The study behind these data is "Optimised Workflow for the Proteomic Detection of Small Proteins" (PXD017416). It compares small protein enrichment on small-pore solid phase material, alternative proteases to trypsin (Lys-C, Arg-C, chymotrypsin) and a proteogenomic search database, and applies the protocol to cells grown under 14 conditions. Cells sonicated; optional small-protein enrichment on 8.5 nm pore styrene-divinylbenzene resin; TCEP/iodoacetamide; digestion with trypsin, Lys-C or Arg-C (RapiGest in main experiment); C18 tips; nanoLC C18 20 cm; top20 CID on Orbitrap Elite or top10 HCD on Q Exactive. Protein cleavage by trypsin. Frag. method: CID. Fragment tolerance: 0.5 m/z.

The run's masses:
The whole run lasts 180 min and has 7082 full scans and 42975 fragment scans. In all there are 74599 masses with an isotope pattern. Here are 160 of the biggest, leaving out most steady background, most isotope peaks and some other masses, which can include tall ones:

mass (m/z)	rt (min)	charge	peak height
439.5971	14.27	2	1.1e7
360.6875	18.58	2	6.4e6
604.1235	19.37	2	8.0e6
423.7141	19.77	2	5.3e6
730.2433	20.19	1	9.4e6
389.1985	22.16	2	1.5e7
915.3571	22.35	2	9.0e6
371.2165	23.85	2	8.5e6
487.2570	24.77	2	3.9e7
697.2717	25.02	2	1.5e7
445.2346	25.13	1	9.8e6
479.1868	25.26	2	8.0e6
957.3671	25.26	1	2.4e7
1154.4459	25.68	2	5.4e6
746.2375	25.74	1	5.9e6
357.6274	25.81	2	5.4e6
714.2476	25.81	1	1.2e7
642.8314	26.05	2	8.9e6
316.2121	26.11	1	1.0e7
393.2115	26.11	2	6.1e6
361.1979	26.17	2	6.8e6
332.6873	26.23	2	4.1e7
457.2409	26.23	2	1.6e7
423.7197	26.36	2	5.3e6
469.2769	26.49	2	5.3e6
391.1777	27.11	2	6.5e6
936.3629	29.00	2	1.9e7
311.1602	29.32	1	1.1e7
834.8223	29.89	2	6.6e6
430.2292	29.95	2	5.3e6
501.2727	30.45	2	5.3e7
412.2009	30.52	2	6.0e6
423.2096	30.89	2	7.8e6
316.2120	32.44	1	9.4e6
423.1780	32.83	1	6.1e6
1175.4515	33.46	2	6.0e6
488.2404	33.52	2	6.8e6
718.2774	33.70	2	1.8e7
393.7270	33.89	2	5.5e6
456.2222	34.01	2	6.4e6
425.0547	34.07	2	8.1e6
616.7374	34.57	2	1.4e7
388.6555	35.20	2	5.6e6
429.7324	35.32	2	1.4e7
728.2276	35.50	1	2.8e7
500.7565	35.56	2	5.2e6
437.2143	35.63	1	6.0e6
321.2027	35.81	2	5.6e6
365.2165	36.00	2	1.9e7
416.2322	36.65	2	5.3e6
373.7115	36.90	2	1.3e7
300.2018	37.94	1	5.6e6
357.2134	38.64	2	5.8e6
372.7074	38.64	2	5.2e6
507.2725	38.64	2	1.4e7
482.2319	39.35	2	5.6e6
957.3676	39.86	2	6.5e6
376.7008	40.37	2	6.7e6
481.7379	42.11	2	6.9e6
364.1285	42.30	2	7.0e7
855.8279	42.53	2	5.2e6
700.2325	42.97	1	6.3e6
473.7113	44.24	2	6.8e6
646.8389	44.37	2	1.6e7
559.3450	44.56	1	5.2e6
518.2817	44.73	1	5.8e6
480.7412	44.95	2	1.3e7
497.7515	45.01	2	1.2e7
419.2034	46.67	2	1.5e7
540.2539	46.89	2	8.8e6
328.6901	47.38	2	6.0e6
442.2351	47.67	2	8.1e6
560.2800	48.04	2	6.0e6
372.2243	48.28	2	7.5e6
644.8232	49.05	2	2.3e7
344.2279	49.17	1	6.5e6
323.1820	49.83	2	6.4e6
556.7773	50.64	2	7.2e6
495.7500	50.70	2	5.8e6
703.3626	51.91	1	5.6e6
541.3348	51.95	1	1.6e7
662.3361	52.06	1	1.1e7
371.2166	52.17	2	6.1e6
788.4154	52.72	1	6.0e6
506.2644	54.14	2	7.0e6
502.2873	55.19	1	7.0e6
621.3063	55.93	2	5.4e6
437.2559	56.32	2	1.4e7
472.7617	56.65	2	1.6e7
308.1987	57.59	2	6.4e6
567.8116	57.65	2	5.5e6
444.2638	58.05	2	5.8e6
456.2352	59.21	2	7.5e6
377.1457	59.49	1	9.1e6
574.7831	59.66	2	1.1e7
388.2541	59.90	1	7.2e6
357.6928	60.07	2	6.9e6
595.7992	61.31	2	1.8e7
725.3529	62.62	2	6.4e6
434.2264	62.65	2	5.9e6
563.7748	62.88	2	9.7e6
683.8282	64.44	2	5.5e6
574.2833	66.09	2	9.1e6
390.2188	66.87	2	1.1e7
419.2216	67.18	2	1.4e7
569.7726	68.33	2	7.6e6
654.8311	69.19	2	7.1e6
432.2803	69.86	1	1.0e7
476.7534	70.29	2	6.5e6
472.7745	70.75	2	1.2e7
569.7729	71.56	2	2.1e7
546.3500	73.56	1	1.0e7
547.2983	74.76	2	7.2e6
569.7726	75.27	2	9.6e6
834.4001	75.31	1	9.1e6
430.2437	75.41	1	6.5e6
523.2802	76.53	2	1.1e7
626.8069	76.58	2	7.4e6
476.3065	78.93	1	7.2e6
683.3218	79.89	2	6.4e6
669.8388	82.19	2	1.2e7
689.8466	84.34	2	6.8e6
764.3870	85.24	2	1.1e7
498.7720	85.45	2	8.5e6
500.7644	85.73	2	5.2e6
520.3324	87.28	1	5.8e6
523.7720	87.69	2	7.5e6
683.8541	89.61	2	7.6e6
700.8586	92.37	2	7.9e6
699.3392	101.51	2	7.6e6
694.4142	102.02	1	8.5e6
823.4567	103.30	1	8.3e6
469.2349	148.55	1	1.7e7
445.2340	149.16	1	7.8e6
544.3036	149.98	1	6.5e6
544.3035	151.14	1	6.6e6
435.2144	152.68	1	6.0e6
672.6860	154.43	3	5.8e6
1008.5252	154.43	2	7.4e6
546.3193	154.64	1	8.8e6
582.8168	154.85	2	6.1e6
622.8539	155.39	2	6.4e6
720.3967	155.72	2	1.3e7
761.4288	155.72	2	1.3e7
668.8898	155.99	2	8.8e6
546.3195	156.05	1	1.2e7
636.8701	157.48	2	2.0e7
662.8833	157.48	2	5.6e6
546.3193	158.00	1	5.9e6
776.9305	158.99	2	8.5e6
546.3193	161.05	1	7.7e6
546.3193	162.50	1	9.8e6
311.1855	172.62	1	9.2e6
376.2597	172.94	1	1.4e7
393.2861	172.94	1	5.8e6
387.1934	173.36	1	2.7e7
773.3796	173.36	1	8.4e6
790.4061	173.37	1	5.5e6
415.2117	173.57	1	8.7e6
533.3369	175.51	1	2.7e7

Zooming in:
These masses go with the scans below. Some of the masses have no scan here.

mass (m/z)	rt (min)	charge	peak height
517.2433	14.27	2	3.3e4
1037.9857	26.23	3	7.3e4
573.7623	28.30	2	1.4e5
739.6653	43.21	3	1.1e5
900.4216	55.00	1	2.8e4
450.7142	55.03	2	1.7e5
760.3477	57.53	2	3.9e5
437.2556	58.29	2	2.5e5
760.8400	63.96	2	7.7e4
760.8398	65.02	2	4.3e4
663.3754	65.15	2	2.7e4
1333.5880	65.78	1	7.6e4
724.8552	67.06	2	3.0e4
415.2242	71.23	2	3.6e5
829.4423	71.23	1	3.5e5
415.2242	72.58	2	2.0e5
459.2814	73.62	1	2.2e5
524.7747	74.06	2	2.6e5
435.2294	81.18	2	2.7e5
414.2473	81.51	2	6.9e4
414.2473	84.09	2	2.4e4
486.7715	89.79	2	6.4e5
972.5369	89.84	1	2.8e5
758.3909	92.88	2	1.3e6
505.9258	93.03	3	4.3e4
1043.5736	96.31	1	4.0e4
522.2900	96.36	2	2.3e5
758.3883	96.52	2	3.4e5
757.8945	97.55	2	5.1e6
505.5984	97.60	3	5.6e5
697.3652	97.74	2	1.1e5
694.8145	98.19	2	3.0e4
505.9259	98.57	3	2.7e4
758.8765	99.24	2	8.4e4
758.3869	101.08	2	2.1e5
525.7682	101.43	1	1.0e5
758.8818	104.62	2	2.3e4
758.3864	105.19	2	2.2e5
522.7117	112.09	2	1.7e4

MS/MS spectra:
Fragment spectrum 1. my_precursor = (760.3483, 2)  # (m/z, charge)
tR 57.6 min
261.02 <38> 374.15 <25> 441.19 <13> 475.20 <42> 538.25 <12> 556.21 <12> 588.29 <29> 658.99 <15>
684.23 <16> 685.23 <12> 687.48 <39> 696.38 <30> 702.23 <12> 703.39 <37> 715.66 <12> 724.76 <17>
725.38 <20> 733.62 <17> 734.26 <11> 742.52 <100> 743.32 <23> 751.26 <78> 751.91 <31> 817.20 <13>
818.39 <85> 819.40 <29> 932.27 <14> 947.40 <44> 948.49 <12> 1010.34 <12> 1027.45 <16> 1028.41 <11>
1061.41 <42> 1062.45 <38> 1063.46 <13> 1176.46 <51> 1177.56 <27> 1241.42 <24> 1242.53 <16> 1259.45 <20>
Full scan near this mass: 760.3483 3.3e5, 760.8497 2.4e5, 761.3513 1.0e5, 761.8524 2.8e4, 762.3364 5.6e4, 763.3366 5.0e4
Top candidate: AGGGTN(deam)NEDDLTLGGK (50%); else AGGGTNN(deam)EDDLTLGGK (45%)
Matched peaks for the first candidate: {"y3": 261.02, "y4": 374.15, "y5": 475.20, "y6": 588.29, "y7": 703.39, "y8": 818.39, "y9": 947.40, "y10": 1061.41, "y11": 1176.46, "y14^2": 696.38, "y15^2": 724.76, "b8": 702.23, "b9": 817.20, "b10": 932.27, "b13": 1259.45, "b6-H2O": 441.19, "b7-NH3": 556.21, "b8-H2O": 684.23, "b13-H2O": 1241.42, "precursor-H2O^2": 751.26, "y8+i": 819.40, "y9+i": 948.49, "y11+i": 1177.56, "b13-H2O+i": 1242.53}

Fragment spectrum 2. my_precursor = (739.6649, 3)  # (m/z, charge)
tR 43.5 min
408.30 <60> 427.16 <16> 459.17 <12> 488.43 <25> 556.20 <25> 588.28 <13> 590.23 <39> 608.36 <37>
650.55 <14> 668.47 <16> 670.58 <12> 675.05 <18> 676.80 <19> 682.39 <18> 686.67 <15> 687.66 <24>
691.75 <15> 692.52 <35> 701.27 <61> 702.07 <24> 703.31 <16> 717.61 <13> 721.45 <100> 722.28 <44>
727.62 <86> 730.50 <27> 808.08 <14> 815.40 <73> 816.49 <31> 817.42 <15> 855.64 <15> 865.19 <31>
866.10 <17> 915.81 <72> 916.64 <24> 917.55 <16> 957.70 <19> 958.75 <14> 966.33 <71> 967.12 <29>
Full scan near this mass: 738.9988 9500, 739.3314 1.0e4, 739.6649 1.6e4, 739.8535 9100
Top candidate: GNITTDKNPNDETPDDPTDR picked at isotope +2 (50%); else GNITTDKNPN(deam)DETPDDPTDR picked at isotope +1 (25%); else GNITTDKN(deam)PNDETPDDPTDR picked at isotope +1 (10%)
Matched peaks for the first candidate: {"y4": 488.43, "y7": 815.40, "y7^2": 408.30, "y12^2": 686.67, "y15^2": 865.19, "y16^2": 915.81, "y17^2": 966.33, "y18^3": 682.39, "b7": 730.50, "b12^2": 650.55, "b13^2": 701.27, "b16-H2O^2": 855.64, "y7+i": 816.49}

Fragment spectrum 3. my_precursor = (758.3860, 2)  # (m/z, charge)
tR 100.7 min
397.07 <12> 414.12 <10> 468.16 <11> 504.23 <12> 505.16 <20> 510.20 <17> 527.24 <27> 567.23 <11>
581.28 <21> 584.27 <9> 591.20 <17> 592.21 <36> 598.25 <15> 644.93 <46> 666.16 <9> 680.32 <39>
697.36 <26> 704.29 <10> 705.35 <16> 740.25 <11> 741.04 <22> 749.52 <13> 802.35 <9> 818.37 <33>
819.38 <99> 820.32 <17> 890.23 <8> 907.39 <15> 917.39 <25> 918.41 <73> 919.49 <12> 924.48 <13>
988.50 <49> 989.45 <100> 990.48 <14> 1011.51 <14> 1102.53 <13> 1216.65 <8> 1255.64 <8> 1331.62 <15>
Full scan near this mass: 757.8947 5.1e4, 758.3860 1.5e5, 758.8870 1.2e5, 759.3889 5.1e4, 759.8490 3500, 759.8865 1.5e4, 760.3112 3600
Top candidate: AIDNLAVNLSN(deam)ENK (70%); else AIDNLAVNLSNEN(deam)K (25%)
Matched peaks for the first candidate: {"y4": 505.16, "y5": 592.21, "y6": 705.35, "y7": 819.38, "y8": 918.41, "y9": 989.45, "y10": 1102.53, "y11": 1216.65, "y12": 1331.62, "b4": 414.12, "b5": 527.24, "b6": 598.25, "b7": 697.36, "b9": 924.48, "b10": 1011.51, "b12": 1255.64, "y7-NH3": 802.35, "b4-NH3": 397.07, "b5-NH3": 510.20, "b6-NH3": 581.28, "b7-NH3": 680.32, "b9-NH3": 907.39, "precursor-H2O^2": 749.52, "y7+i": 820.32, "y8+i": 919.49, "y9+i": 990.48}

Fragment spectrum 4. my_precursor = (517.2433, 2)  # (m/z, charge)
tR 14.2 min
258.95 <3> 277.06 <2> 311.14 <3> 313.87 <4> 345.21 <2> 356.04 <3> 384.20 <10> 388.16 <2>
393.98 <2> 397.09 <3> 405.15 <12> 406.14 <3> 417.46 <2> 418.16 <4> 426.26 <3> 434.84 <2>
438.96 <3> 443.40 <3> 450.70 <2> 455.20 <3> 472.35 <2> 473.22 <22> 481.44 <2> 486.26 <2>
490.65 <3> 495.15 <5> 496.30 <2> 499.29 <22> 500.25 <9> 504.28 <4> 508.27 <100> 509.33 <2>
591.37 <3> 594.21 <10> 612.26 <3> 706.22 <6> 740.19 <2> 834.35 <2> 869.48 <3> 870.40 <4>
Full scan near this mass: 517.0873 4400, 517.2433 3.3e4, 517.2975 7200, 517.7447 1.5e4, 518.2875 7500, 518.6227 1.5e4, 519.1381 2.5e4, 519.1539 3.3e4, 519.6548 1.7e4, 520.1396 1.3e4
Top candidate: QAQDSVKEE (99%)
Matched peaks: {"y2": 277.06, "y3": 405.15, "y4": 504.28, "y5": 591.37, "y6": 706.22, "b3-NH3": 311.14, "b4-NH3": 426.26, "b6-NH3": 612.26, "b8-NH3": 869.48, "precursor-H2O^2": 508.27, "y3+i": 406.14}

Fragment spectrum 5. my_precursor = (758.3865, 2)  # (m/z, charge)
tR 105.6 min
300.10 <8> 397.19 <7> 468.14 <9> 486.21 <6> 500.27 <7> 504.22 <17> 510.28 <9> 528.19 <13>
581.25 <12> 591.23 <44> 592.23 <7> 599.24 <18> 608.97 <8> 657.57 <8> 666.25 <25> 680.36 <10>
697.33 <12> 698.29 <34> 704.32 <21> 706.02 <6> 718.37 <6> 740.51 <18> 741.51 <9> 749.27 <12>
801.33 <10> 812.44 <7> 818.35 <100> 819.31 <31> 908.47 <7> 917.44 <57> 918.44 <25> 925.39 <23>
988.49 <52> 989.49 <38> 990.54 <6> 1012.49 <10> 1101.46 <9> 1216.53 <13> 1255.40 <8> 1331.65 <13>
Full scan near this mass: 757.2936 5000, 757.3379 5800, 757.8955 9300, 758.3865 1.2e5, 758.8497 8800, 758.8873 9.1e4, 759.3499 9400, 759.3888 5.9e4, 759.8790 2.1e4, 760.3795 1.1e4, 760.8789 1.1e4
Top candidate: AIDN(deam)LAVNLSNENK (98%)
Matched peaks: {"y4": 504.22, "y5": 591.23, "y6": 704.32, "y7": 818.35, "y8": 917.44, "y9": 988.49, "y10": 1101.46, "y11": 1216.53, "y11^2": 608.97, "y12": 1331.65, "y12^2": 666.25, "b3": 300.10, "b5": 528.19, "b6": 599.24, "b7": 698.29, "b8": 812.44, "b9": 925.39, "b10": 1012.49, "b12": 1255.40, "y4-H2O": 486.21, "y7-NH3": 801.33, "b4-H2O": 397.19, "b5-H2O": 510.28, "b6-H2O": 581.25, "b7-H2O": 680.36, "b9-NH3": 908.47, "a5": 500.27, "precursor-H2O^2": 749.27, "y5+i": 592.23, "y7+i": 819.31, "y8+i": 918.44, "y9+i": 989.49}

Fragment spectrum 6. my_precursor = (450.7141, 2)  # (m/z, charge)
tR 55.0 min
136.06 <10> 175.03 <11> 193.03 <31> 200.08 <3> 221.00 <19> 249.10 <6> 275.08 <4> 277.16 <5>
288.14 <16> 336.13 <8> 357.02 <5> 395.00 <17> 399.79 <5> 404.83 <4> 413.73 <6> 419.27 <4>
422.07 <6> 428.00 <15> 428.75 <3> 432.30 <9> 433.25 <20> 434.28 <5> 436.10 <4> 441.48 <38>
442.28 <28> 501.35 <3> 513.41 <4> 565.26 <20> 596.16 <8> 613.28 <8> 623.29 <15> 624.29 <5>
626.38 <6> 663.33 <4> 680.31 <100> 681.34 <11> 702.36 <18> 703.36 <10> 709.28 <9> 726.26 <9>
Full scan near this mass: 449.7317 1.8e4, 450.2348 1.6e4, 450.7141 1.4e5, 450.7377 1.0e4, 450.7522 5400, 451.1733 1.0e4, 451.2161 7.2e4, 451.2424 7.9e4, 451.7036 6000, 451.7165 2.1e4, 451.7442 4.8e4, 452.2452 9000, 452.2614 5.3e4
Top candidate: GYDNYIR (98%)
Matched peaks: {"y1": 175.03, "y2": 288.14, "y4": 565.26, "y5": 680.31, "b2": 221.00, "b3": 336.13, "b5": 613.28, "b6": 726.26, "y3-H2O": 433.25, "y5-NH3": 663.33, "b5-NH3": 596.16, "b6-NH3": 709.28, "a2": 193.03, "precursor-H2O^2": 441.48, "immonium Y": 136.06, "y5+i": 681.34}

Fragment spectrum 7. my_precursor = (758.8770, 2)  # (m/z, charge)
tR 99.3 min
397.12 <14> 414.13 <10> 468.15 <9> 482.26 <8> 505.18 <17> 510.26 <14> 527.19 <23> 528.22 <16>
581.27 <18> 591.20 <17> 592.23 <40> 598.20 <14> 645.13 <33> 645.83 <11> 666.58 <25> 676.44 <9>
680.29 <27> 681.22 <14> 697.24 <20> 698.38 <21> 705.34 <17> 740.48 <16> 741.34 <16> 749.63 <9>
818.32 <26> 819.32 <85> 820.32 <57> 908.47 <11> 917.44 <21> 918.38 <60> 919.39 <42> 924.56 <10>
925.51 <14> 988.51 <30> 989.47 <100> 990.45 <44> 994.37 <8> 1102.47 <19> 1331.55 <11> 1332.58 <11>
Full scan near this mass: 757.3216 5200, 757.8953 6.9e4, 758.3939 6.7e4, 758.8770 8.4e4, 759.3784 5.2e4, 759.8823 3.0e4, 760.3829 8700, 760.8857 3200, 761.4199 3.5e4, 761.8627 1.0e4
Top candidate: AIDN(deam)LAVNLSNEN(deam)K (30%); else AIDNLAVN(deam)LSNEN(deam)K (25%); else AIDN(deam)LAVNLSN(deam)ENK (20%); else AIDNLAVN(deam)LSN(deam)ENK (15%)
Matched peaks for the first candidate: {"y4": 505.18, "y5": 592.23, "y6": 705.34, "y7": 819.32, "y8": 918.38, "y9": 989.47, "y10": 1102.47, "y12": 1332.58, "b5": 528.22, "b7": 698.38, "b9": 925.51, "b4-H2O": 397.12, "b5-H2O": 510.26, "b6-H2O": 581.27, "b7-H2O": 680.29, "b9-NH3": 908.47, "b7-H2O+i": 681.22, "y7+i": 820.32, "y8+i": 919.39, "y9+i": 990.45}

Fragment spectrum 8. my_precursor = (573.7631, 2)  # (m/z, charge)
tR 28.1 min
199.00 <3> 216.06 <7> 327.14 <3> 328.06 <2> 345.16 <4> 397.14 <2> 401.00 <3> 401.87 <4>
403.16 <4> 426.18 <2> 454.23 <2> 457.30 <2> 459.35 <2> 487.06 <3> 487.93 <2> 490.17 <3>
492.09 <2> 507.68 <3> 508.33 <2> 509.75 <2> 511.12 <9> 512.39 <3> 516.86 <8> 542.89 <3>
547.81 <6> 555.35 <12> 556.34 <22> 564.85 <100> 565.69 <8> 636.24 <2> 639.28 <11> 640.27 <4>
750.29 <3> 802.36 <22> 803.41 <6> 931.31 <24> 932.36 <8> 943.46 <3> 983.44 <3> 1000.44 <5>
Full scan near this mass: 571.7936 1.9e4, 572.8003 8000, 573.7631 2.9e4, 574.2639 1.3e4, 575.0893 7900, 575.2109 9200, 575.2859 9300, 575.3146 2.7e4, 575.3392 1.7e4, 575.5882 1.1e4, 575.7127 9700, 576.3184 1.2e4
Top candidate: NTEYQNHIQ (99%)
Matched peaks: {"y3": 397.14, "y4": 511.12, "y5": 639.28, "y6": 802.36, "y7": 931.31, "y8^2": 516.86, "b2": 216.06, "b3": 345.16, "b5": 636.24, "b6": 750.29, "b8": 1000.44, "b2-NH3": 199.00, "b3-H2O": 327.14, "b4-H2O": 490.17, "b8-NH3": 983.44, "precursor-H2O^2": 564.85, "y5+i": 640.27, "y6+i": 803.41, "y7+i": 932.36}

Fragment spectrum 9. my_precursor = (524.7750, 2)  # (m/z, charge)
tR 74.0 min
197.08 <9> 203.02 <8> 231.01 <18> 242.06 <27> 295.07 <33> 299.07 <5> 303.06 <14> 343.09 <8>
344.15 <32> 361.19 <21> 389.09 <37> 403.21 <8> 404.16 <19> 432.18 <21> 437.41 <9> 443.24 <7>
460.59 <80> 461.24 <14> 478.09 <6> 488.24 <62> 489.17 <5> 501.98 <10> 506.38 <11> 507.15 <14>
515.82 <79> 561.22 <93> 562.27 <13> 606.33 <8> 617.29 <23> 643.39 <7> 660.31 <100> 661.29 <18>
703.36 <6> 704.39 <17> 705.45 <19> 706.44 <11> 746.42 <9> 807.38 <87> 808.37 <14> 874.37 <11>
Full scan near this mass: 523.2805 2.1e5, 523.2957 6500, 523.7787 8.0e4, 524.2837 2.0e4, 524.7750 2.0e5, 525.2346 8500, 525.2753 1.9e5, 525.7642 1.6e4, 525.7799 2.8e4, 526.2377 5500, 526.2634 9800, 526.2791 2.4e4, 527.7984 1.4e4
Top candidate: GALFVEEQR (99%)
Matched peaks: {"y2": 303.06, "y3": 432.18, "y4": 561.22, "y5": 660.31, "y6": 807.38, "y6^2": 404.16, "y7^2": 460.59, "b3": 242.06, "b4": 389.09, "b5": 488.24, "b6": 617.29, "b7": 746.42, "b8": 874.37, "y5-NH3": 643.39, "a4": 361.19, "precursor-H2O^2": 515.82, "b5+i": 489.17, "y4+i": 562.27, "y5+i": 661.29, "y6+i": 808.37}

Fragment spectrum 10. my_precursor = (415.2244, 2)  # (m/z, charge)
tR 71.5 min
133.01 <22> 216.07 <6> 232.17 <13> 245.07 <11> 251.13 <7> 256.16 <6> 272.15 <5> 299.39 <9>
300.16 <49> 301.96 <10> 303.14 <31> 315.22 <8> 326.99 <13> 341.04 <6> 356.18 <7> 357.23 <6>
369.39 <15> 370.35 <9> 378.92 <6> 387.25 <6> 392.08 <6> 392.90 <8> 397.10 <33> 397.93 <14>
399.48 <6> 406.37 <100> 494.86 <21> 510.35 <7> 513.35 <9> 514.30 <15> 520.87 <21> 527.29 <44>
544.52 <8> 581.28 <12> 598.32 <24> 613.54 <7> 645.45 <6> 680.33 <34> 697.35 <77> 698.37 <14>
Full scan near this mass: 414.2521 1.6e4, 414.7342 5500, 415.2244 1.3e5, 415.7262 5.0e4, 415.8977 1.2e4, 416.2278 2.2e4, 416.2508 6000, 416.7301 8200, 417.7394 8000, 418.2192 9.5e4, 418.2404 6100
Top candidate: AIDNLAVN (99%)
Matched peaks: {"y1": 133.01, "y2": 232.17, "y3": 303.14, "y6": 645.45, "b3": 300.16, "b5": 527.29, "b6": 598.32, "b7": 697.35, "y5-NH3": 513.35, "b5-NH3": 510.35, "b6-NH3": 581.28, "b7-NH3": 680.33, "a3": 272.15, "precursor-H2O^2": 406.37, "b7+i": 698.37}

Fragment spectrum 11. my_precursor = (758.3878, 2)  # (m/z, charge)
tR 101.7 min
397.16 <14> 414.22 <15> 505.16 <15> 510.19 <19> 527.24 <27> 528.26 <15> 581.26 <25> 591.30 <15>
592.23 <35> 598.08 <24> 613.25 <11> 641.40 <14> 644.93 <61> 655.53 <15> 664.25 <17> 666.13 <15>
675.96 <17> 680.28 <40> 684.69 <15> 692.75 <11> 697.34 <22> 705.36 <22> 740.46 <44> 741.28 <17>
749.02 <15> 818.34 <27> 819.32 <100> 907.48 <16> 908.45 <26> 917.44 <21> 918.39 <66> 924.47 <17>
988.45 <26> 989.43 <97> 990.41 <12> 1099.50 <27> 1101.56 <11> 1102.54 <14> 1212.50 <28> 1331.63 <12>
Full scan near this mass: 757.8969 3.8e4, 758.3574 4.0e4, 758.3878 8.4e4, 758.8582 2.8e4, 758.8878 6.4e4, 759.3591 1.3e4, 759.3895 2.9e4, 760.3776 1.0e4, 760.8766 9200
Compared with scan 10, this peptide measures about 686.33 Da heavier. The peaks in common include that scan's b5 and b7. Moved by the same mass: scan 10's y1 to 819.32 (y7 here), y2 to 918.39 (y8 here), y3 to 989.43 (y9 here), y6 to 1331.63 (y12 here).
Top candidate: AIDNLAVNLSNEN(deam)K (55%); else AIDNLAVNLSN(deam)ENK (40%)
Matched peaks for the first candidate: {"y4": 505.16, "y5": 592.23, "y6": 705.36, "y7": 819.32, "y8": 918.39, "y9": 989.43, "y10": 1102.54, "y12": 1331.63, "b4": 414.22, "b5": 527.24, "b7": 697.34, "b9": 924.47, "b4-NH3": 397.16, "b5-NH3": 510.19, "b6-NH3": 581.26, "b7-NH3": 680.28, "b9-NH3": 907.48, "y9+i": 990.41}

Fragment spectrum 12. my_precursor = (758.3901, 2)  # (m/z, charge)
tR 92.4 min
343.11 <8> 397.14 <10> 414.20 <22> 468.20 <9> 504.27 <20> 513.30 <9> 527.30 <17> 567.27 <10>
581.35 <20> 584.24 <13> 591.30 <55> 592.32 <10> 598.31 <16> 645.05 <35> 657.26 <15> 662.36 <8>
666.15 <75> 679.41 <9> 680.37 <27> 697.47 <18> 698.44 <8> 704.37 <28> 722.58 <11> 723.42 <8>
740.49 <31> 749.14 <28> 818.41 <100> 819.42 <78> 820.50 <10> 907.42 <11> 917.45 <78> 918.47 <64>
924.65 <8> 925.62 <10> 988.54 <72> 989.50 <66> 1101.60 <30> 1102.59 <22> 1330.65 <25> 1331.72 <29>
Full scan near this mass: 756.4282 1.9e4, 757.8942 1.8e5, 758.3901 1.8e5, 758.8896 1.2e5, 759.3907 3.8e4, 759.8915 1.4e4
Same precursor as scan 5, but 13 min earlier. A modification may sit on another residue here, which would move the fragments between the two sites. Shared peaks include that scan's b9, y4, y5, y6, y12 and y12^2.
Top candidate: AIDNLAVN(deam)LSNENK (50%); else AIDNLAVNLSNENK picked at isotope +1 (40%)
Matched peaks for the first candidate: {"y4": 504.27, "y5": 591.30, "y6": 704.37, "y7": 819.42, "y8": 918.47, "y9": 989.50, "y10": 1102.59, "y12": 1331.72, "y12^2": 666.15, "b4": 414.20, "b5": 527.30, "b6": 598.31, "b7": 697.47, "b9": 925.62, "b4-NH3": 397.14, "b6-NH3": 581.35, "b7-H2O": 679.41, "b7-NH3": 680.37, "b9-H2O": 907.42, "y5+i": 592.32, "b7+i": 698.44, "y7+i": 820.50}

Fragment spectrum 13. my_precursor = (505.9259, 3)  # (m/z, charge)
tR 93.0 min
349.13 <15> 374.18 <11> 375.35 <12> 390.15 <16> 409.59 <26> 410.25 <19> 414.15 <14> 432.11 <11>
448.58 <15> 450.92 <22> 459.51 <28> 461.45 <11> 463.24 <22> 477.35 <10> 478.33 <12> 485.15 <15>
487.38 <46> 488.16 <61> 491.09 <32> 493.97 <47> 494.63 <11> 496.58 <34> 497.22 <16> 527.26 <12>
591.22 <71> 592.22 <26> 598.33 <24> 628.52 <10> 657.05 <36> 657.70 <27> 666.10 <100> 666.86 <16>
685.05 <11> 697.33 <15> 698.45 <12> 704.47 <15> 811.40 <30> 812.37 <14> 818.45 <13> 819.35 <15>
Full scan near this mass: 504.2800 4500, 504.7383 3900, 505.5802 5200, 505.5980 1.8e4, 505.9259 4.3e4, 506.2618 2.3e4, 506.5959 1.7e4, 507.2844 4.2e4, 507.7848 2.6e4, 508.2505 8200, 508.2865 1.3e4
Same neutral mass as scan 5, in a different charge state, but 13 min earlier. A modification may sit on another residue here, which would move the fragments between the two sites. The peaks in common include that scan's y5, y6 and y12^2.
Top candidate: AIDNLAVN(deam)LSNENK (90%)
Matched peaks: {"y3": 390.15, "y5": 591.22, "y6": 704.47, "y7": 819.35, "y7^2": 410.25, "y12^2": 666.10, "b4": 414.15, "b5": 527.26, "b6": 598.33, "b7": 697.33, "b7^2": 349.13, "b9^2": 463.24, "b12^2": 628.52, "y5+i": 592.22}

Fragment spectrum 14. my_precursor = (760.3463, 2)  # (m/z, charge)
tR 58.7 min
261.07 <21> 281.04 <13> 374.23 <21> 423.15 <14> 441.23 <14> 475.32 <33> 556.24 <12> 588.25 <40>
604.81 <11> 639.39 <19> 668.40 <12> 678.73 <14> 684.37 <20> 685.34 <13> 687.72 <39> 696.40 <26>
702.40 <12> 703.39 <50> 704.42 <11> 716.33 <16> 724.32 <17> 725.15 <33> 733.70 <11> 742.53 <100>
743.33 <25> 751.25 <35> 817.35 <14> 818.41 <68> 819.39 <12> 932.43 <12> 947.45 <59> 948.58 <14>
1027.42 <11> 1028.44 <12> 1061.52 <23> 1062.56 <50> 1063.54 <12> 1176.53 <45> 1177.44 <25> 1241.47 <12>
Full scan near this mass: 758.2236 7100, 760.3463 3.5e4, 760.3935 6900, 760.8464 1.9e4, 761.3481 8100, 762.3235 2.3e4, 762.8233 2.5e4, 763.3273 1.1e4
Top candidate: AGGGTNN(deam)EDDLTLGGK (55%); else AGGGTN(deam)NEDDLTLGGK (45%)
Matched peaks for the first candidate: {"y3": 261.07, "y4": 374.23, "y5": 475.32, "y6": 588.25, "y7": 703.39, "y8": 818.41, "y9": 947.45, "y10": 1062.56, "y11": 1176.53, "y12^2": 639.39, "y14^2": 696.40, "y15^2": 725.15, "b8": 702.40, "b9": 817.35, "b10": 932.43, "b6-NH3": 441.23, "b7-NH3": 556.24, "b11-H2O": 1027.42, "b11-NH3": 1028.44, "b13-H2O": 1241.47, "precursor-H2O^2": 751.25, "y7+i": 704.42, "y8+i": 819.39, "y9+i": 948.58, "y10+i": 1063.54, "y11+i": 1177.44}

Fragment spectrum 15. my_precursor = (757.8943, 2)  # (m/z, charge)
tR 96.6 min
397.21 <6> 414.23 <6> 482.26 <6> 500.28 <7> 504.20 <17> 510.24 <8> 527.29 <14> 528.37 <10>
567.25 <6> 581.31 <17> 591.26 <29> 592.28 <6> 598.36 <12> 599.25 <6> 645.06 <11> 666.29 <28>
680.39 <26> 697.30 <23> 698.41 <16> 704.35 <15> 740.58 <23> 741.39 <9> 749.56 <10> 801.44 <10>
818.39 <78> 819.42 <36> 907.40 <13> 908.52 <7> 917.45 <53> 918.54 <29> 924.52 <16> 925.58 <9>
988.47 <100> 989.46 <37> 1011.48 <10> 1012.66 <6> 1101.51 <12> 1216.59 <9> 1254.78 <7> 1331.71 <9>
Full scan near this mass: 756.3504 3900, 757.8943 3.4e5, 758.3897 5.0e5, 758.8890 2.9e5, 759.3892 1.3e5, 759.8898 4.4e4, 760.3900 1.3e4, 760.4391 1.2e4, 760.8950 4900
Relative to scan 13, the neutral mass is about 0.98 Da lighter. Shared peaks include that scan's b4, b5, b6, b7, y5, y6 and y12^2.
Top candidate: AIDNLAVNLSNENK (99%)
Matched peaks: {"y4": 504.20, "y5": 591.26, "y6": 704.35, "y7": 818.39, "y8": 917.45, "y9": 988.47, "y10": 1101.51, "y12^2": 666.29, "b4": 414.23, "b5": 527.29, "b6": 598.36, "b7": 697.30, "b9": 924.52, "b10": 1011.48, "b12": 1254.78, "y7-NH3": 801.44, "b4-NH3": 397.21, "b5-NH3": 510.24, "b6-NH3": 581.31, "b7-NH3": 680.39, "b9-NH3": 907.40, "y5+i": 592.28, "b6+i": 599.25, "y7+i": 819.42, "b9-NH3+i": 908.52, "y8+i": 918.54, "b9+i": 925.58, "y9+i": 989.46, "b10+i": 1012.66}

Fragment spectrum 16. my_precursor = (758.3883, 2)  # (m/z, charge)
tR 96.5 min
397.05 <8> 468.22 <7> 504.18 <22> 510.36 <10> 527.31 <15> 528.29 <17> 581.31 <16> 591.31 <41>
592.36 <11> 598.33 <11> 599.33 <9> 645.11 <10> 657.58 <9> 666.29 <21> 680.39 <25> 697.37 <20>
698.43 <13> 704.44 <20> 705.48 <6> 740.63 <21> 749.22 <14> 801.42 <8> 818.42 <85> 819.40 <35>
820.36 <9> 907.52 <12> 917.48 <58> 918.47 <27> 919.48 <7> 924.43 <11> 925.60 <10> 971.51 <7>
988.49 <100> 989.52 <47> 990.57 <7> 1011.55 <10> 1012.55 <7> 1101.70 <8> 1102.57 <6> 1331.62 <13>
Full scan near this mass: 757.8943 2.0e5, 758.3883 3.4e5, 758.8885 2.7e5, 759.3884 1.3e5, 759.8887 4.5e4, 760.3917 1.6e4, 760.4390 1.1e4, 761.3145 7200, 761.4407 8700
The same precursor as scan 5, but 9 min earlier. Shared peaks include that scan's y5, y6, y7, y8, y9, y10, y12 and y12^2.
Top candidate: AIDN(deam)LAVNLSNENK (65%); else AIDNLAVN(deam)LSNENK (20%)
Matched peaks for the first candidate: {"y4": 504.18, "y5": 591.31, "y6": 704.44, "y7": 818.42, "y8": 917.48, "y9": 988.49, "y10": 1101.70, "y12": 1331.62, "y12^2": 666.29, "b5": 528.29, "b6": 599.33, "b7": 698.43, "b10": 1012.55, "y7-NH3": 801.42, "y9-NH3": 971.51, "y12-H2O^2": 657.58, "b4-H2O": 397.05, "b5-H2O": 510.36, "b6-H2O": 581.31, "b7-H2O": 680.39, "b9-H2O": 907.52, "precursor-H2O^2": 749.22, "y5+i": 592.36, "y6+i": 705.48, "y7+i": 819.40, "y8+i": 918.47, "y9+i": 989.52, "y10+i": 1102.57}

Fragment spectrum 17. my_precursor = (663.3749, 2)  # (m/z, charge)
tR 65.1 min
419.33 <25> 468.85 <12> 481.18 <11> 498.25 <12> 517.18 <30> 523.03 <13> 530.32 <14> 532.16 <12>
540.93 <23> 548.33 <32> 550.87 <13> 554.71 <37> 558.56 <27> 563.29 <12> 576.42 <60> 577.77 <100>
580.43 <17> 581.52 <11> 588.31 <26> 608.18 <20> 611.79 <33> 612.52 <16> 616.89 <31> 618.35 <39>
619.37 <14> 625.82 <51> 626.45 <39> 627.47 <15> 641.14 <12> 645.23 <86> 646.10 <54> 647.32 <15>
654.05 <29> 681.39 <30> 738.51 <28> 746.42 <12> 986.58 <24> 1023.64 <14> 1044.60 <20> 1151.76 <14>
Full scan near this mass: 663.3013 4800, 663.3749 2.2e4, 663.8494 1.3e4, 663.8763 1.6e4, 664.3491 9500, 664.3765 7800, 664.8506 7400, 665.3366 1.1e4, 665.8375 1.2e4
Top candidate: APIAKVTGPSTGAVG (99%)
Matched peaks: {"y7": 588.31, "y8": 645.23, "y9": 746.42, "y12": 1044.60, "y12^2": 523.03, "b5": 481.18, "b6": 580.43, "b7": 681.39, "b8": 738.51, "b11": 1023.64, "b12^2": 540.93, "b13": 1151.76, "b13^2": 576.42, "b14^2": 625.82, "b6-NH3": 563.29}

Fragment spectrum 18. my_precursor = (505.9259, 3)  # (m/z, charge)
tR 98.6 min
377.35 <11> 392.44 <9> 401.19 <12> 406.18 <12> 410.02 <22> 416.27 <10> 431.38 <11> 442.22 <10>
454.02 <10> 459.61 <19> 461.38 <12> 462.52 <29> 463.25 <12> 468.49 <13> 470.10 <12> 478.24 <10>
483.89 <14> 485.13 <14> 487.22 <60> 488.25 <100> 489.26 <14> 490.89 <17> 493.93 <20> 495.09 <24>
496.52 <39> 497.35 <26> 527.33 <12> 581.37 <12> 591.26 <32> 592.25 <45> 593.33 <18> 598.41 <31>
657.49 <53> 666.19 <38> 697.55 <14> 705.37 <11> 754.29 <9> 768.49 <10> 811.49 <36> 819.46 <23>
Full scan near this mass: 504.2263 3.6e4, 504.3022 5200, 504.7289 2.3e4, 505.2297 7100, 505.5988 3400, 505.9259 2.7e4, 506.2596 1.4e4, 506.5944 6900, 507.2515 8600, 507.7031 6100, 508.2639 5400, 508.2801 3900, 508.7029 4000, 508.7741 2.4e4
Top candidate: AIDNLAVNLSN(deam)ENK (45%); else AIDNLAVNLSNEN(deam)K (45%)
Matched peaks for the first candidate: {"y5": 592.25, "y6": 705.37, "y7": 819.46, "y12^2": 666.19, "b5": 527.33, "b6": 598.41, "b7": 697.55, "b8": 811.49, "b8^2": 406.18, "y4-NH3": 488.25, "b6-NH3": 581.37, "b9-H2O^2": 454.02, "y4-NH3+i": 489.26, "y5+i": 593.33}

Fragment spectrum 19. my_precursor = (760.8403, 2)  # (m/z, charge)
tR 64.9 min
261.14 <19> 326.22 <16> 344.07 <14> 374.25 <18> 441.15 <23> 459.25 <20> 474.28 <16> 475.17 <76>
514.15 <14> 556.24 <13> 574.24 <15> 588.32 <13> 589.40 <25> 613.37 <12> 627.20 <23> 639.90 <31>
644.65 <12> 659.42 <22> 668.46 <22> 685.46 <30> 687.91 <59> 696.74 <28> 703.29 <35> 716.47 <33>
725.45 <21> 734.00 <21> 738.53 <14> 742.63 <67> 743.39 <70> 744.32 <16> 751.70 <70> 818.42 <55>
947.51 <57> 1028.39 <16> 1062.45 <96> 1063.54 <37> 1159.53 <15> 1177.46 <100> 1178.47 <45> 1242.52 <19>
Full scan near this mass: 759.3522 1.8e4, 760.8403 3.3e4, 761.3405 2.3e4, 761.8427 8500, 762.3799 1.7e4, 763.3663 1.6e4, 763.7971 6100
Top candidate: AGGGTN(deam)N(deam)EDDLTLGGK (99%)
Matched peaks: {"y3": 261.14, "y4": 374.25, "y5": 475.17, "y6": 588.32, "y8": 818.42, "y9": 947.51, "y9^2": 474.28, "y10": 1062.45, "y11": 1177.46, "y11^2": 589.40, "y12^2": 639.90, "y13^2": 668.46, "y14^2": 696.74, "y15^2": 725.45, "b5": 344.07, "b6": 459.25, "b7": 574.24, "y11-H2O": 1159.53, "b5-H2O": 326.22, "b6-H2O": 441.15, "b7-H2O": 556.24, "b11-H2O": 1028.39, "b13-H2O": 1242.52, "b8 or y7": 703.29, "precursor-H2O^2": 751.70, "y10+i": 1063.54, "y11+i": 1178.47}

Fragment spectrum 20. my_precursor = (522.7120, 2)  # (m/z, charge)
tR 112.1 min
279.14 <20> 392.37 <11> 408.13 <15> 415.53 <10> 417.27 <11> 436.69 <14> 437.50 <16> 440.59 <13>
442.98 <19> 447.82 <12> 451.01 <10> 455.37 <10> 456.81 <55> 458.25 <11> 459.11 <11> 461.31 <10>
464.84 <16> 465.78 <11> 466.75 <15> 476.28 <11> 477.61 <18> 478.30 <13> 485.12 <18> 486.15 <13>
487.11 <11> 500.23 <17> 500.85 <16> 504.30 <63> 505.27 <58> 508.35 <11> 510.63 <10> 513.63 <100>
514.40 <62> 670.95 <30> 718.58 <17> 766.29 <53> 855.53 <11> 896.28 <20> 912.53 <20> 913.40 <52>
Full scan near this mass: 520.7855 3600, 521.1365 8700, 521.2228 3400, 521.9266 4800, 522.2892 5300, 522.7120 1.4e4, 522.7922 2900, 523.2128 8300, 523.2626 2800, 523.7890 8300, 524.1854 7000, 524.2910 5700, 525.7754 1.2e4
Top candidate: DYEENDFL (98%)
Matched peaks: {"y4": 508.35, "y6": 766.29, "b3": 408.13, "b7": 913.40, "b7-NH3": 896.28, "b2 or y2": 279.14, "precursor-H2O^2": 513.63}

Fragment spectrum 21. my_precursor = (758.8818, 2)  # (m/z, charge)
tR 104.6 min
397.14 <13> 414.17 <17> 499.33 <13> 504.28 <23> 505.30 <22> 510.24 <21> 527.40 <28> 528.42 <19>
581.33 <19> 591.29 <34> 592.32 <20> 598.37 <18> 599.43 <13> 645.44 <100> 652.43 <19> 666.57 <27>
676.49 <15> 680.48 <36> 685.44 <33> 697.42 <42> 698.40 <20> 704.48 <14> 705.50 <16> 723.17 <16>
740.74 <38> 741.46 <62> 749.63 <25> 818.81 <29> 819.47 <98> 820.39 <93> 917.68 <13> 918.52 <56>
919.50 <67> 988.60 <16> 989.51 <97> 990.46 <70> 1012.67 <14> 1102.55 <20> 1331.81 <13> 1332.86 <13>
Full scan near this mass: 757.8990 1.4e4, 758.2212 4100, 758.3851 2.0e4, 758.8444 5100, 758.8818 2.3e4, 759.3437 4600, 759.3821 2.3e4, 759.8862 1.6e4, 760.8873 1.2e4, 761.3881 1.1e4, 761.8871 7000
Top candidate: AIDNLAVN(deam)LSNENK picked at isotope +1 (45%); else AIDNLAVN(deam)LSNEN(deam)K (10%); else AIDNLAVNLSN(deam)ENK picked at isotope +1 (10%); else AIDNLAVN(deam)LSN(deam)ENK (10%)
Matched peaks for the first candidate: {"y4": 504.28, "y5": 591.29, "y6": 704.48, "y7": 819.47, "y8": 918.52, "y9": 989.51, "y10": 1102.55, "y12": 1331.81, "y12^2": 666.57, "y13^2": 723.17, "b4": 414.17, "b5": 527.40, "b6": 598.37, "b7": 697.42, "b10": 1012.67, "b4-NH3": 397.14, "b5-NH3": 510.24, "b6-NH3": 581.33, "a5": 499.33, "precursor-H2O^2": 749.63, "b7+i": 698.40, "y9+i": 990.46, "y12+i": 1332.86}

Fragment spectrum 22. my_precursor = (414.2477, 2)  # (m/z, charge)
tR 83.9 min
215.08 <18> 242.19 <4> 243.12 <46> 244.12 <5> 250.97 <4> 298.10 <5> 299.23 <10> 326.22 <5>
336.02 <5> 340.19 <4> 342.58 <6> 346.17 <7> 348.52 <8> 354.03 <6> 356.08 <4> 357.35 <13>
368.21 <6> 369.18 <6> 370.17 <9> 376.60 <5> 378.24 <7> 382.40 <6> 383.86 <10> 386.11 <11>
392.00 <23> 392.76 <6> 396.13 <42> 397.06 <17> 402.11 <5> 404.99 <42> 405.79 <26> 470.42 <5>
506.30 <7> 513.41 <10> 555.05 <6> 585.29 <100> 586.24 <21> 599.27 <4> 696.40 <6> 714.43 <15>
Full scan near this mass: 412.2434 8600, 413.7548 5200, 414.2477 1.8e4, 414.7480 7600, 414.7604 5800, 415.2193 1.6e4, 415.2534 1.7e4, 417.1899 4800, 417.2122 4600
Top candidate: IEDLKPL (99%)
Matched peaks: {"y3": 357.35, "y4": 470.42, "y5": 585.29, "y6": 714.43, "b2": 243.12, "b5": 599.27, "a2": 215.08, "precursor-H2O^2": 404.99, "y5+i": 586.24}

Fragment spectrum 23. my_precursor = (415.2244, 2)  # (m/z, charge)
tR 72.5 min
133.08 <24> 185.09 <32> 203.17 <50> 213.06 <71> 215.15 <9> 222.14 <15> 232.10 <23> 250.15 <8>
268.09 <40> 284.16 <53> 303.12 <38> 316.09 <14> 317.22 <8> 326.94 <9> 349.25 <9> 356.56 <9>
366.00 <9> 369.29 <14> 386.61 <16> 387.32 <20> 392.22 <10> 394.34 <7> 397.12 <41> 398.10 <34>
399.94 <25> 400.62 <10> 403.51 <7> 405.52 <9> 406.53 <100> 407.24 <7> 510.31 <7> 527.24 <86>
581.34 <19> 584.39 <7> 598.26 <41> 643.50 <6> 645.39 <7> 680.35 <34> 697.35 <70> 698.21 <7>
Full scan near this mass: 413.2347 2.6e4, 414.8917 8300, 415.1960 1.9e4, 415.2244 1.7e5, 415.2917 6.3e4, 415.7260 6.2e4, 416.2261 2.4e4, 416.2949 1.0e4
Same precursor as scan 10. Shared peaks include scan 10's b5, b6, b7, y1, y2, y3 and y6.
Top candidate: AIDNLAVN (98%)
Matched peaks: {"y1": 133.08, "y2": 232.10, "y3": 303.12, "y6": 645.39, "b2": 185.09, "b5": 527.24, "b6": 598.26, "b7": 697.35, "y2-NH3": 215.15, "b4-NH3": 397.12, "b5-NH3": 510.31, "b6-NH3": 581.34, "b7-NH3": 680.35, "precursor-H2O^2": 406.53, "b7+i": 698.21}

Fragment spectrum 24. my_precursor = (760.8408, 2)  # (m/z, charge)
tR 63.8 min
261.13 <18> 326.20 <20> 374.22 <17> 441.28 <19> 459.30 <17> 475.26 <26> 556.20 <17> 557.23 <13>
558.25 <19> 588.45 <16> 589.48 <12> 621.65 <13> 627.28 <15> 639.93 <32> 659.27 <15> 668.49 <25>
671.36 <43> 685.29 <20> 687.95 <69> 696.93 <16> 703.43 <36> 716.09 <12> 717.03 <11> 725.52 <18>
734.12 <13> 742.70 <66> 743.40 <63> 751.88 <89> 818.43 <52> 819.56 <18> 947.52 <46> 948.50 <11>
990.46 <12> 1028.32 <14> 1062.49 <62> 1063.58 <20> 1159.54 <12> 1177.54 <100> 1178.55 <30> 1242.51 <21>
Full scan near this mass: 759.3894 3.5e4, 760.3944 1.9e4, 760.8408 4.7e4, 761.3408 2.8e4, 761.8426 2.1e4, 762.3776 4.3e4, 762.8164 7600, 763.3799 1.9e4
The same precursor as scan 19. The peaks in common include that scan's y8, y9, y10, y11, y12^2, y13^2, y14^2 and y15^2.
Top candidate: AGGGTN(deam)N(deam)EDDLTLGGK (99%)
Matched peaks: {"y3": 261.13, "y4": 374.22, "y5": 475.26, "y6": 588.45, "y7": 703.43, "y8": 818.43, "y9": 947.52, "y10": 1062.49, "y11": 1177.54, "y12^2": 639.93, "y13^2": 668.49, "y14^2": 696.93, "y15^2": 725.52, "b6": 459.30, "y11-H2O": 1159.54, "b5-H2O": 326.20, "b6-H2O": 441.28, "b7-H2O": 556.20, "b8-H2O": 685.29, "b11-H2O": 1028.32, "b13-H2O": 1242.51, "precursor-H2O^2": 751.88, "y8+i": 819.56, "y9+i": 948.50, "y10+i": 1063.58, "y11+i": 1178.55}

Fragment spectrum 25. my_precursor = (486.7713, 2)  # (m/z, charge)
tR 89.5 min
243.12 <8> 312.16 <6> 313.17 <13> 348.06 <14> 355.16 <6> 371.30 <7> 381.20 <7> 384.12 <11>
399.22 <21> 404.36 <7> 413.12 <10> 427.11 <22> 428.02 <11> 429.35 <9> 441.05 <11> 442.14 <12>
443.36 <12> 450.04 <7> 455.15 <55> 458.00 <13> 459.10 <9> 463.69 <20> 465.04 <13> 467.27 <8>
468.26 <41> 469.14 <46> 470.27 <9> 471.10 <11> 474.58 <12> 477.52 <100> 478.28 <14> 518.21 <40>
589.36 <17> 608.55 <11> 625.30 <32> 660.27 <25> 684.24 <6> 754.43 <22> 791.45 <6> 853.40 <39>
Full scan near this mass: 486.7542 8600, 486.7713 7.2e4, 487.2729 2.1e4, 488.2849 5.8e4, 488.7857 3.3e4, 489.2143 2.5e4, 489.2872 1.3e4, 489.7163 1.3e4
Top candidate: ALQAAGLEVT (99%)
Matched peaks: {"y3": 348.06, "y5": 518.21, "y6": 589.36, "y7": 660.27, "b3": 313.17, "b4": 384.12, "b5": 455.15, "b7": 625.30, "b8": 754.43, "b9": 853.40, "precursor-H2O^2": 477.52}

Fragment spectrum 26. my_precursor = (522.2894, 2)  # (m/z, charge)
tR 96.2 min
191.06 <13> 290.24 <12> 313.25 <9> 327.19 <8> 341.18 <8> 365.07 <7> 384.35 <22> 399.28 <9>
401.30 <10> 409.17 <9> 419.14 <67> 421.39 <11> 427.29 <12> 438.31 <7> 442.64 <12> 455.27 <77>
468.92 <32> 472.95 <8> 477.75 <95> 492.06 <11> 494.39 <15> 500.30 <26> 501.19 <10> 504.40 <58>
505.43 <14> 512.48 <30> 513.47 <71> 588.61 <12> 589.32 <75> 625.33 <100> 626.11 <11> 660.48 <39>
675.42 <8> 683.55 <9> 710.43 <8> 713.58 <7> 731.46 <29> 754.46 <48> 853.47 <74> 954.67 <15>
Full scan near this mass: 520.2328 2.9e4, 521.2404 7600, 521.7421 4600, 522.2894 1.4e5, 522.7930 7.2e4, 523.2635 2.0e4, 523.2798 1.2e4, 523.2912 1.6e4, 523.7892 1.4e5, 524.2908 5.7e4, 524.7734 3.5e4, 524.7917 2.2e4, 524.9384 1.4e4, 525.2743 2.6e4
Relative to scan 25, this peptide measures about 71.04 Da heavier. Recurring here: that scan's b3, b4, b5, b7, b8 and b9. Moved by the same mass: that scan's y3 to 419.14 (y4 here), y5 to 589.32 (y6 here), y6 to 660.48 (y7 here), y7 to 731.46 (y8 here).
Top candidate: ALQAAGLEVTA (99%)
Matched peaks: {"y2": 191.06, "y3": 290.24, "y4": 419.14, "y6": 589.32, "y7": 660.48, "y8": 731.46, "b3": 313.25, "b4": 384.35, "b5": 455.27, "b6": 512.48, "b7": 625.33, "b8": 754.46, "b9": 853.47, "b10": 954.67, "y4-H2O": 401.30, "y8-H2O": 713.58, "b5-NH3": 438.31, "b6-H2O": 494.39, "precursor-H2O^2": 513.47}

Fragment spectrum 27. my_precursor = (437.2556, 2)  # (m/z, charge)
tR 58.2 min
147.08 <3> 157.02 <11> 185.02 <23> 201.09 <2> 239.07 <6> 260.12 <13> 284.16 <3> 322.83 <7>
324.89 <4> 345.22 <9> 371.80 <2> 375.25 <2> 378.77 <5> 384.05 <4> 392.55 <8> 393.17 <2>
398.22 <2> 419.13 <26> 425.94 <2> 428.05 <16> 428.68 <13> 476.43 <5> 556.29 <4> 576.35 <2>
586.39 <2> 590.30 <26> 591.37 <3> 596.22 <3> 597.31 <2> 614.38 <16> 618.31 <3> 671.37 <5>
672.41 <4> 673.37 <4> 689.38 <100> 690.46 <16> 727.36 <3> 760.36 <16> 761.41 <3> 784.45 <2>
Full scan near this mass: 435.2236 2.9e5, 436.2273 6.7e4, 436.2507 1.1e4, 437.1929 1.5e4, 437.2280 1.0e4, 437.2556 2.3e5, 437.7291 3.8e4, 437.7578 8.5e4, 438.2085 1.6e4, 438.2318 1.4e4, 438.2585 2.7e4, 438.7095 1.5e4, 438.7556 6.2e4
Top candidate: LAVNTDLK (99%)
Matched peaks: {"y1": 147.08, "y2": 260.12, "y3": 375.25, "y5": 590.30, "y6": 689.38, "y6^2": 345.22, "y7": 760.36, "b2": 185.02, "b3": 284.16, "b4": 398.22, "b6": 614.38, "b7": 727.36, "y6-H2O": 671.37, "b6-H2O": 596.22, "a2": 157.02, "precursor-H2O^2": 428.05, "y5+i": 591.37, "y6+i": 690.46, "y7+i": 761.41}

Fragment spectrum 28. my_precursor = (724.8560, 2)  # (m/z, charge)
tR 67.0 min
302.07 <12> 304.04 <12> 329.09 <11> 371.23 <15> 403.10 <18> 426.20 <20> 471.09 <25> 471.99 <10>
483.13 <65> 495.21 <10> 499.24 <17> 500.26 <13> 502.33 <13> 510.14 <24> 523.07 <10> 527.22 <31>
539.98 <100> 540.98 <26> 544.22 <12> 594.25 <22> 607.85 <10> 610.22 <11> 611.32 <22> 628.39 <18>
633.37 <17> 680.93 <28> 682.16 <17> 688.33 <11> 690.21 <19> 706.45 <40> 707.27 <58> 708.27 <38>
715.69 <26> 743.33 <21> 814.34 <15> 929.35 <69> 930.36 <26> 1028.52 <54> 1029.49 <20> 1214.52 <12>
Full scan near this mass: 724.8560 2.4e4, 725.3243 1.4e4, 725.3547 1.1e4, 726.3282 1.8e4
Top candidate: YASVVDADQEPVR (99%)
Matched peaks: {"y3": 371.23, "y5": 628.39, "y6": 743.33, "y7": 814.34, "y8": 929.35, "y9": 1028.52, "y11": 1214.52, "y11^2": 607.85, "b7": 706.45, "y5-NH3": 611.32, "b3-H2O": 304.04, "b4-H2O": 403.10, "b5-H2O": 502.33, "b7-H2O": 688.33, "precursor-H2O^2": 715.69, "y8+i": 930.36, "y9+i": 1029.49}

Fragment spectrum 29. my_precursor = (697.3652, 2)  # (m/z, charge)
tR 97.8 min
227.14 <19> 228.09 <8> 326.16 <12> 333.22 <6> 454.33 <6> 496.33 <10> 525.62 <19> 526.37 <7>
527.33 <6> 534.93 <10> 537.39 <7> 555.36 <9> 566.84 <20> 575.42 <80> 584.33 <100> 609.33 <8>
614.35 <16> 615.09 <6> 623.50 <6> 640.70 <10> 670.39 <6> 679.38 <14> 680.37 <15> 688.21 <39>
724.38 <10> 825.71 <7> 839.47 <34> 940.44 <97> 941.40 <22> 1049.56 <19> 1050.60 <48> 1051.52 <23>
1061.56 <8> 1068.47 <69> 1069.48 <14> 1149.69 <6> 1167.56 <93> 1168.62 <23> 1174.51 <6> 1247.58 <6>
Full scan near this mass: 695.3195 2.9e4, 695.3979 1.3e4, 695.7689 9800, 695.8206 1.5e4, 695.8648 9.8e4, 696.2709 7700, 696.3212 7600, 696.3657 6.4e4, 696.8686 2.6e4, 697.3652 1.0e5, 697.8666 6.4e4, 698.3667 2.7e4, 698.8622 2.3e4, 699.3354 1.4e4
Top candidate: LIVQTDDLYGEK (99%)
Matched peaks: {"y3": 333.22, "y4": 496.33, "y5": 609.33, "y6": 724.38, "y7": 839.47, "y8": 940.44, "y9": 1068.47, "y9^2": 534.93, "y10": 1167.56, "y10^2": 584.33, "y11^2": 640.70, "b2": 227.14, "b3": 326.16, "b4": 454.33, "b5": 555.36, "b6": 670.39, "b9": 1061.56, "b11": 1247.58, "y10-H2O": 1149.69, "y10-H2O^2": 575.42, "b5-H2O": 537.39, "precursor-H2O^2": 688.21, "y8+i": 941.40, "y9+i": 1069.48, "y10+i": 1168.62}

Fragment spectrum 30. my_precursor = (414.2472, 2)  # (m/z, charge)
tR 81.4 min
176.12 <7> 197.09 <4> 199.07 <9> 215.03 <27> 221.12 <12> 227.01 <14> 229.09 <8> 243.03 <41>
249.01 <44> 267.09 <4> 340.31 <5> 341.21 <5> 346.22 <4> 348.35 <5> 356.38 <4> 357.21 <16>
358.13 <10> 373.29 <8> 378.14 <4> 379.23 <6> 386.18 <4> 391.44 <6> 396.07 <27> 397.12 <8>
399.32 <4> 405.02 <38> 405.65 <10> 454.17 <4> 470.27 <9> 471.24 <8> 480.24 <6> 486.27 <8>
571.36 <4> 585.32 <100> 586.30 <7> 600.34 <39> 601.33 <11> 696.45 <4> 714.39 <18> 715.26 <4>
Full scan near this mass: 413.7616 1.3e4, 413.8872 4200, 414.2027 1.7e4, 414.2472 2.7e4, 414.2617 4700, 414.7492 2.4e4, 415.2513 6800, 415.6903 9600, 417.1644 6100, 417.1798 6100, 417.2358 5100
Same precursor as scan 22, but 3 min earlier. The peaks in common include that scan's b2, y3, y4, y5 and y6.
Top candidate: IEDLKPL (99%)
Matched peaks: {"y2": 229.09, "y3": 357.21, "y4": 470.27, "y5": 585.32, "y6": 714.39, "b2": 243.03, "b3": 358.13, "b4": 471.24, "a2": 215.03, "a5": 571.36, "precursor-H2O^2": 405.02, "y5+i": 586.30, "y6+i": 715.26}

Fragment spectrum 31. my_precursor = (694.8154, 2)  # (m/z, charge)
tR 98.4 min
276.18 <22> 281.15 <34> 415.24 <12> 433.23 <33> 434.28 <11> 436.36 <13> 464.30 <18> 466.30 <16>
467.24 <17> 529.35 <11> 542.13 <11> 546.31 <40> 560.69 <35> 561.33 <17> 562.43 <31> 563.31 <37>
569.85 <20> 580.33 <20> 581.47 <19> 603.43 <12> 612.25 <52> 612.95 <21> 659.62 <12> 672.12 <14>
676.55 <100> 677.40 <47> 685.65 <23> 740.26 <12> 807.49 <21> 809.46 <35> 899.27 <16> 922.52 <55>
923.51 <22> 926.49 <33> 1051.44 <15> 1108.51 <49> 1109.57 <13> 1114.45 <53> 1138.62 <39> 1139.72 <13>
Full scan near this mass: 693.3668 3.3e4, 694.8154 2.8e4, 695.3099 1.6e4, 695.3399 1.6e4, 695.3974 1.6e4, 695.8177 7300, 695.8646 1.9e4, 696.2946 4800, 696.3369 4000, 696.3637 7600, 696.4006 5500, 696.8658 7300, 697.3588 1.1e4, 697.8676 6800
Top candidate: YSSDEKVLGEDF (99%)
Matched peaks: {"y2": 281.15, "y4": 467.24, "y5": 580.33, "y7": 807.49, "y9": 1051.44, "y10": 1138.62, "y10^2": 569.85, "b7": 809.46, "b8": 922.52, "b10": 1108.51, "b11^2": 612.25, "b8+i": 923.51, "b10+i": 1109.57, "y10+i": 1139.72}

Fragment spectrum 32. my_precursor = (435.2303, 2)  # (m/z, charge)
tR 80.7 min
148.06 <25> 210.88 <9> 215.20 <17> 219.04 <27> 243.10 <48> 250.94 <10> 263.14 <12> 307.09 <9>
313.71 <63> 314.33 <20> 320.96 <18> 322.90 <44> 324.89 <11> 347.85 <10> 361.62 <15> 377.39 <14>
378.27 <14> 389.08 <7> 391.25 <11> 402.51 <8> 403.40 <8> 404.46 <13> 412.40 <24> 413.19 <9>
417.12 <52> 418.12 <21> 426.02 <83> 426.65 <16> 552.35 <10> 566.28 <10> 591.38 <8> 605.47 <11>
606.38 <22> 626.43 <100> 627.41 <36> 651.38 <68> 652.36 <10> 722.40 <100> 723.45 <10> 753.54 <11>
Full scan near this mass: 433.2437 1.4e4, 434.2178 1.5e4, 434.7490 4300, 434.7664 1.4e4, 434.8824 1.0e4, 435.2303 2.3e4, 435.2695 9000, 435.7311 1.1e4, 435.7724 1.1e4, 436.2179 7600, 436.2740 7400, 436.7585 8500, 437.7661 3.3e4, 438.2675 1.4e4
Top candidate: FRTFVAE (90%)
Matched peaks: {"y1": 148.06, "y2": 219.04, "y5": 566.28, "y6": 722.40, "b4": 552.35, "b5": 651.38, "y6^2 or b6^2": 361.62, "precursor-H2O^2": 426.02, "b5+i": 652.36, "y6+i": 723.45}

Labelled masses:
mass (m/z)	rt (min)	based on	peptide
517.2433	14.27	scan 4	QAQDSVKEE
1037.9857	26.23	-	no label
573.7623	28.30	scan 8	NTEYQNHIQ
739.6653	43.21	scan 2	GNITTDKNPNDETPDDPTDR picked at isotope +2 (uncertain)
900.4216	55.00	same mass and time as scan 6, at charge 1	GYDNYIR
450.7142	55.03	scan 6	GYDNYIR
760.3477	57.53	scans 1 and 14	AGGGTNN(deam)EDDLTLGGK (site uncertain)
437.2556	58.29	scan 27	LAVNTDLK
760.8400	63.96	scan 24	AGGGTN(deam)N(deam)EDDLTLGGK
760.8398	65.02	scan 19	AGGGTN(deam)N(deam)EDDLTLGGK
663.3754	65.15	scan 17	APIAKVTGPSTGAVG
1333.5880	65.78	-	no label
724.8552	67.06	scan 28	YASVVDADQEPVR
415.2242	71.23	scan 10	AIDNLAVN
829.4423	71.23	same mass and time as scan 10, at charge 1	AIDNLAVN
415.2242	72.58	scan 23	AIDNLAVN
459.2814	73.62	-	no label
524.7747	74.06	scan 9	GALFVEEQR
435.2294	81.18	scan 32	FRTFVAE
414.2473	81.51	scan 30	IEDLKPL
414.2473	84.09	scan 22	IEDLKPL
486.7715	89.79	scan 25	ALQAAGLEVT
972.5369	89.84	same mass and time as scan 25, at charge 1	ALQAAGLEVT
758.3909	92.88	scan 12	AIDNLAVN(deam)LSNENK (uncertain)
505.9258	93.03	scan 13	AIDNLAVN(deam)LSNENK
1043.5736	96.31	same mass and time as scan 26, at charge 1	ALQAAGLEVTA
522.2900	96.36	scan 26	ALQAAGLEVTA
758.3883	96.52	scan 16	AIDN(deam)LAVNLSNENK (site uncertain)
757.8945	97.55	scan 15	AIDNLAVNLSNENK
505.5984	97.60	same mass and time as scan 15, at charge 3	AIDNLAVNLSNENK
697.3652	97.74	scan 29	LIVQTDDLYGEK
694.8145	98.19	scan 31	YSSDEKVLGEDF
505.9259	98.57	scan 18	AIDNLAVNLSN(deam)ENK (site uncertain)
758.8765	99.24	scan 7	AIDN(deam)LAVNLSNEN(deam)K (site uncertain)
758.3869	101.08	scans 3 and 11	AIDNLAVNLSN(deam)ENK (site uncertain)
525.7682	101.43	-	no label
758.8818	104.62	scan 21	AIDNLAVN(deam)LSNENK picked at isotope +1 (only a guess)
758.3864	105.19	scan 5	AIDN(deam)LAVNLSNENK
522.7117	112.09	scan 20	DYEENDFL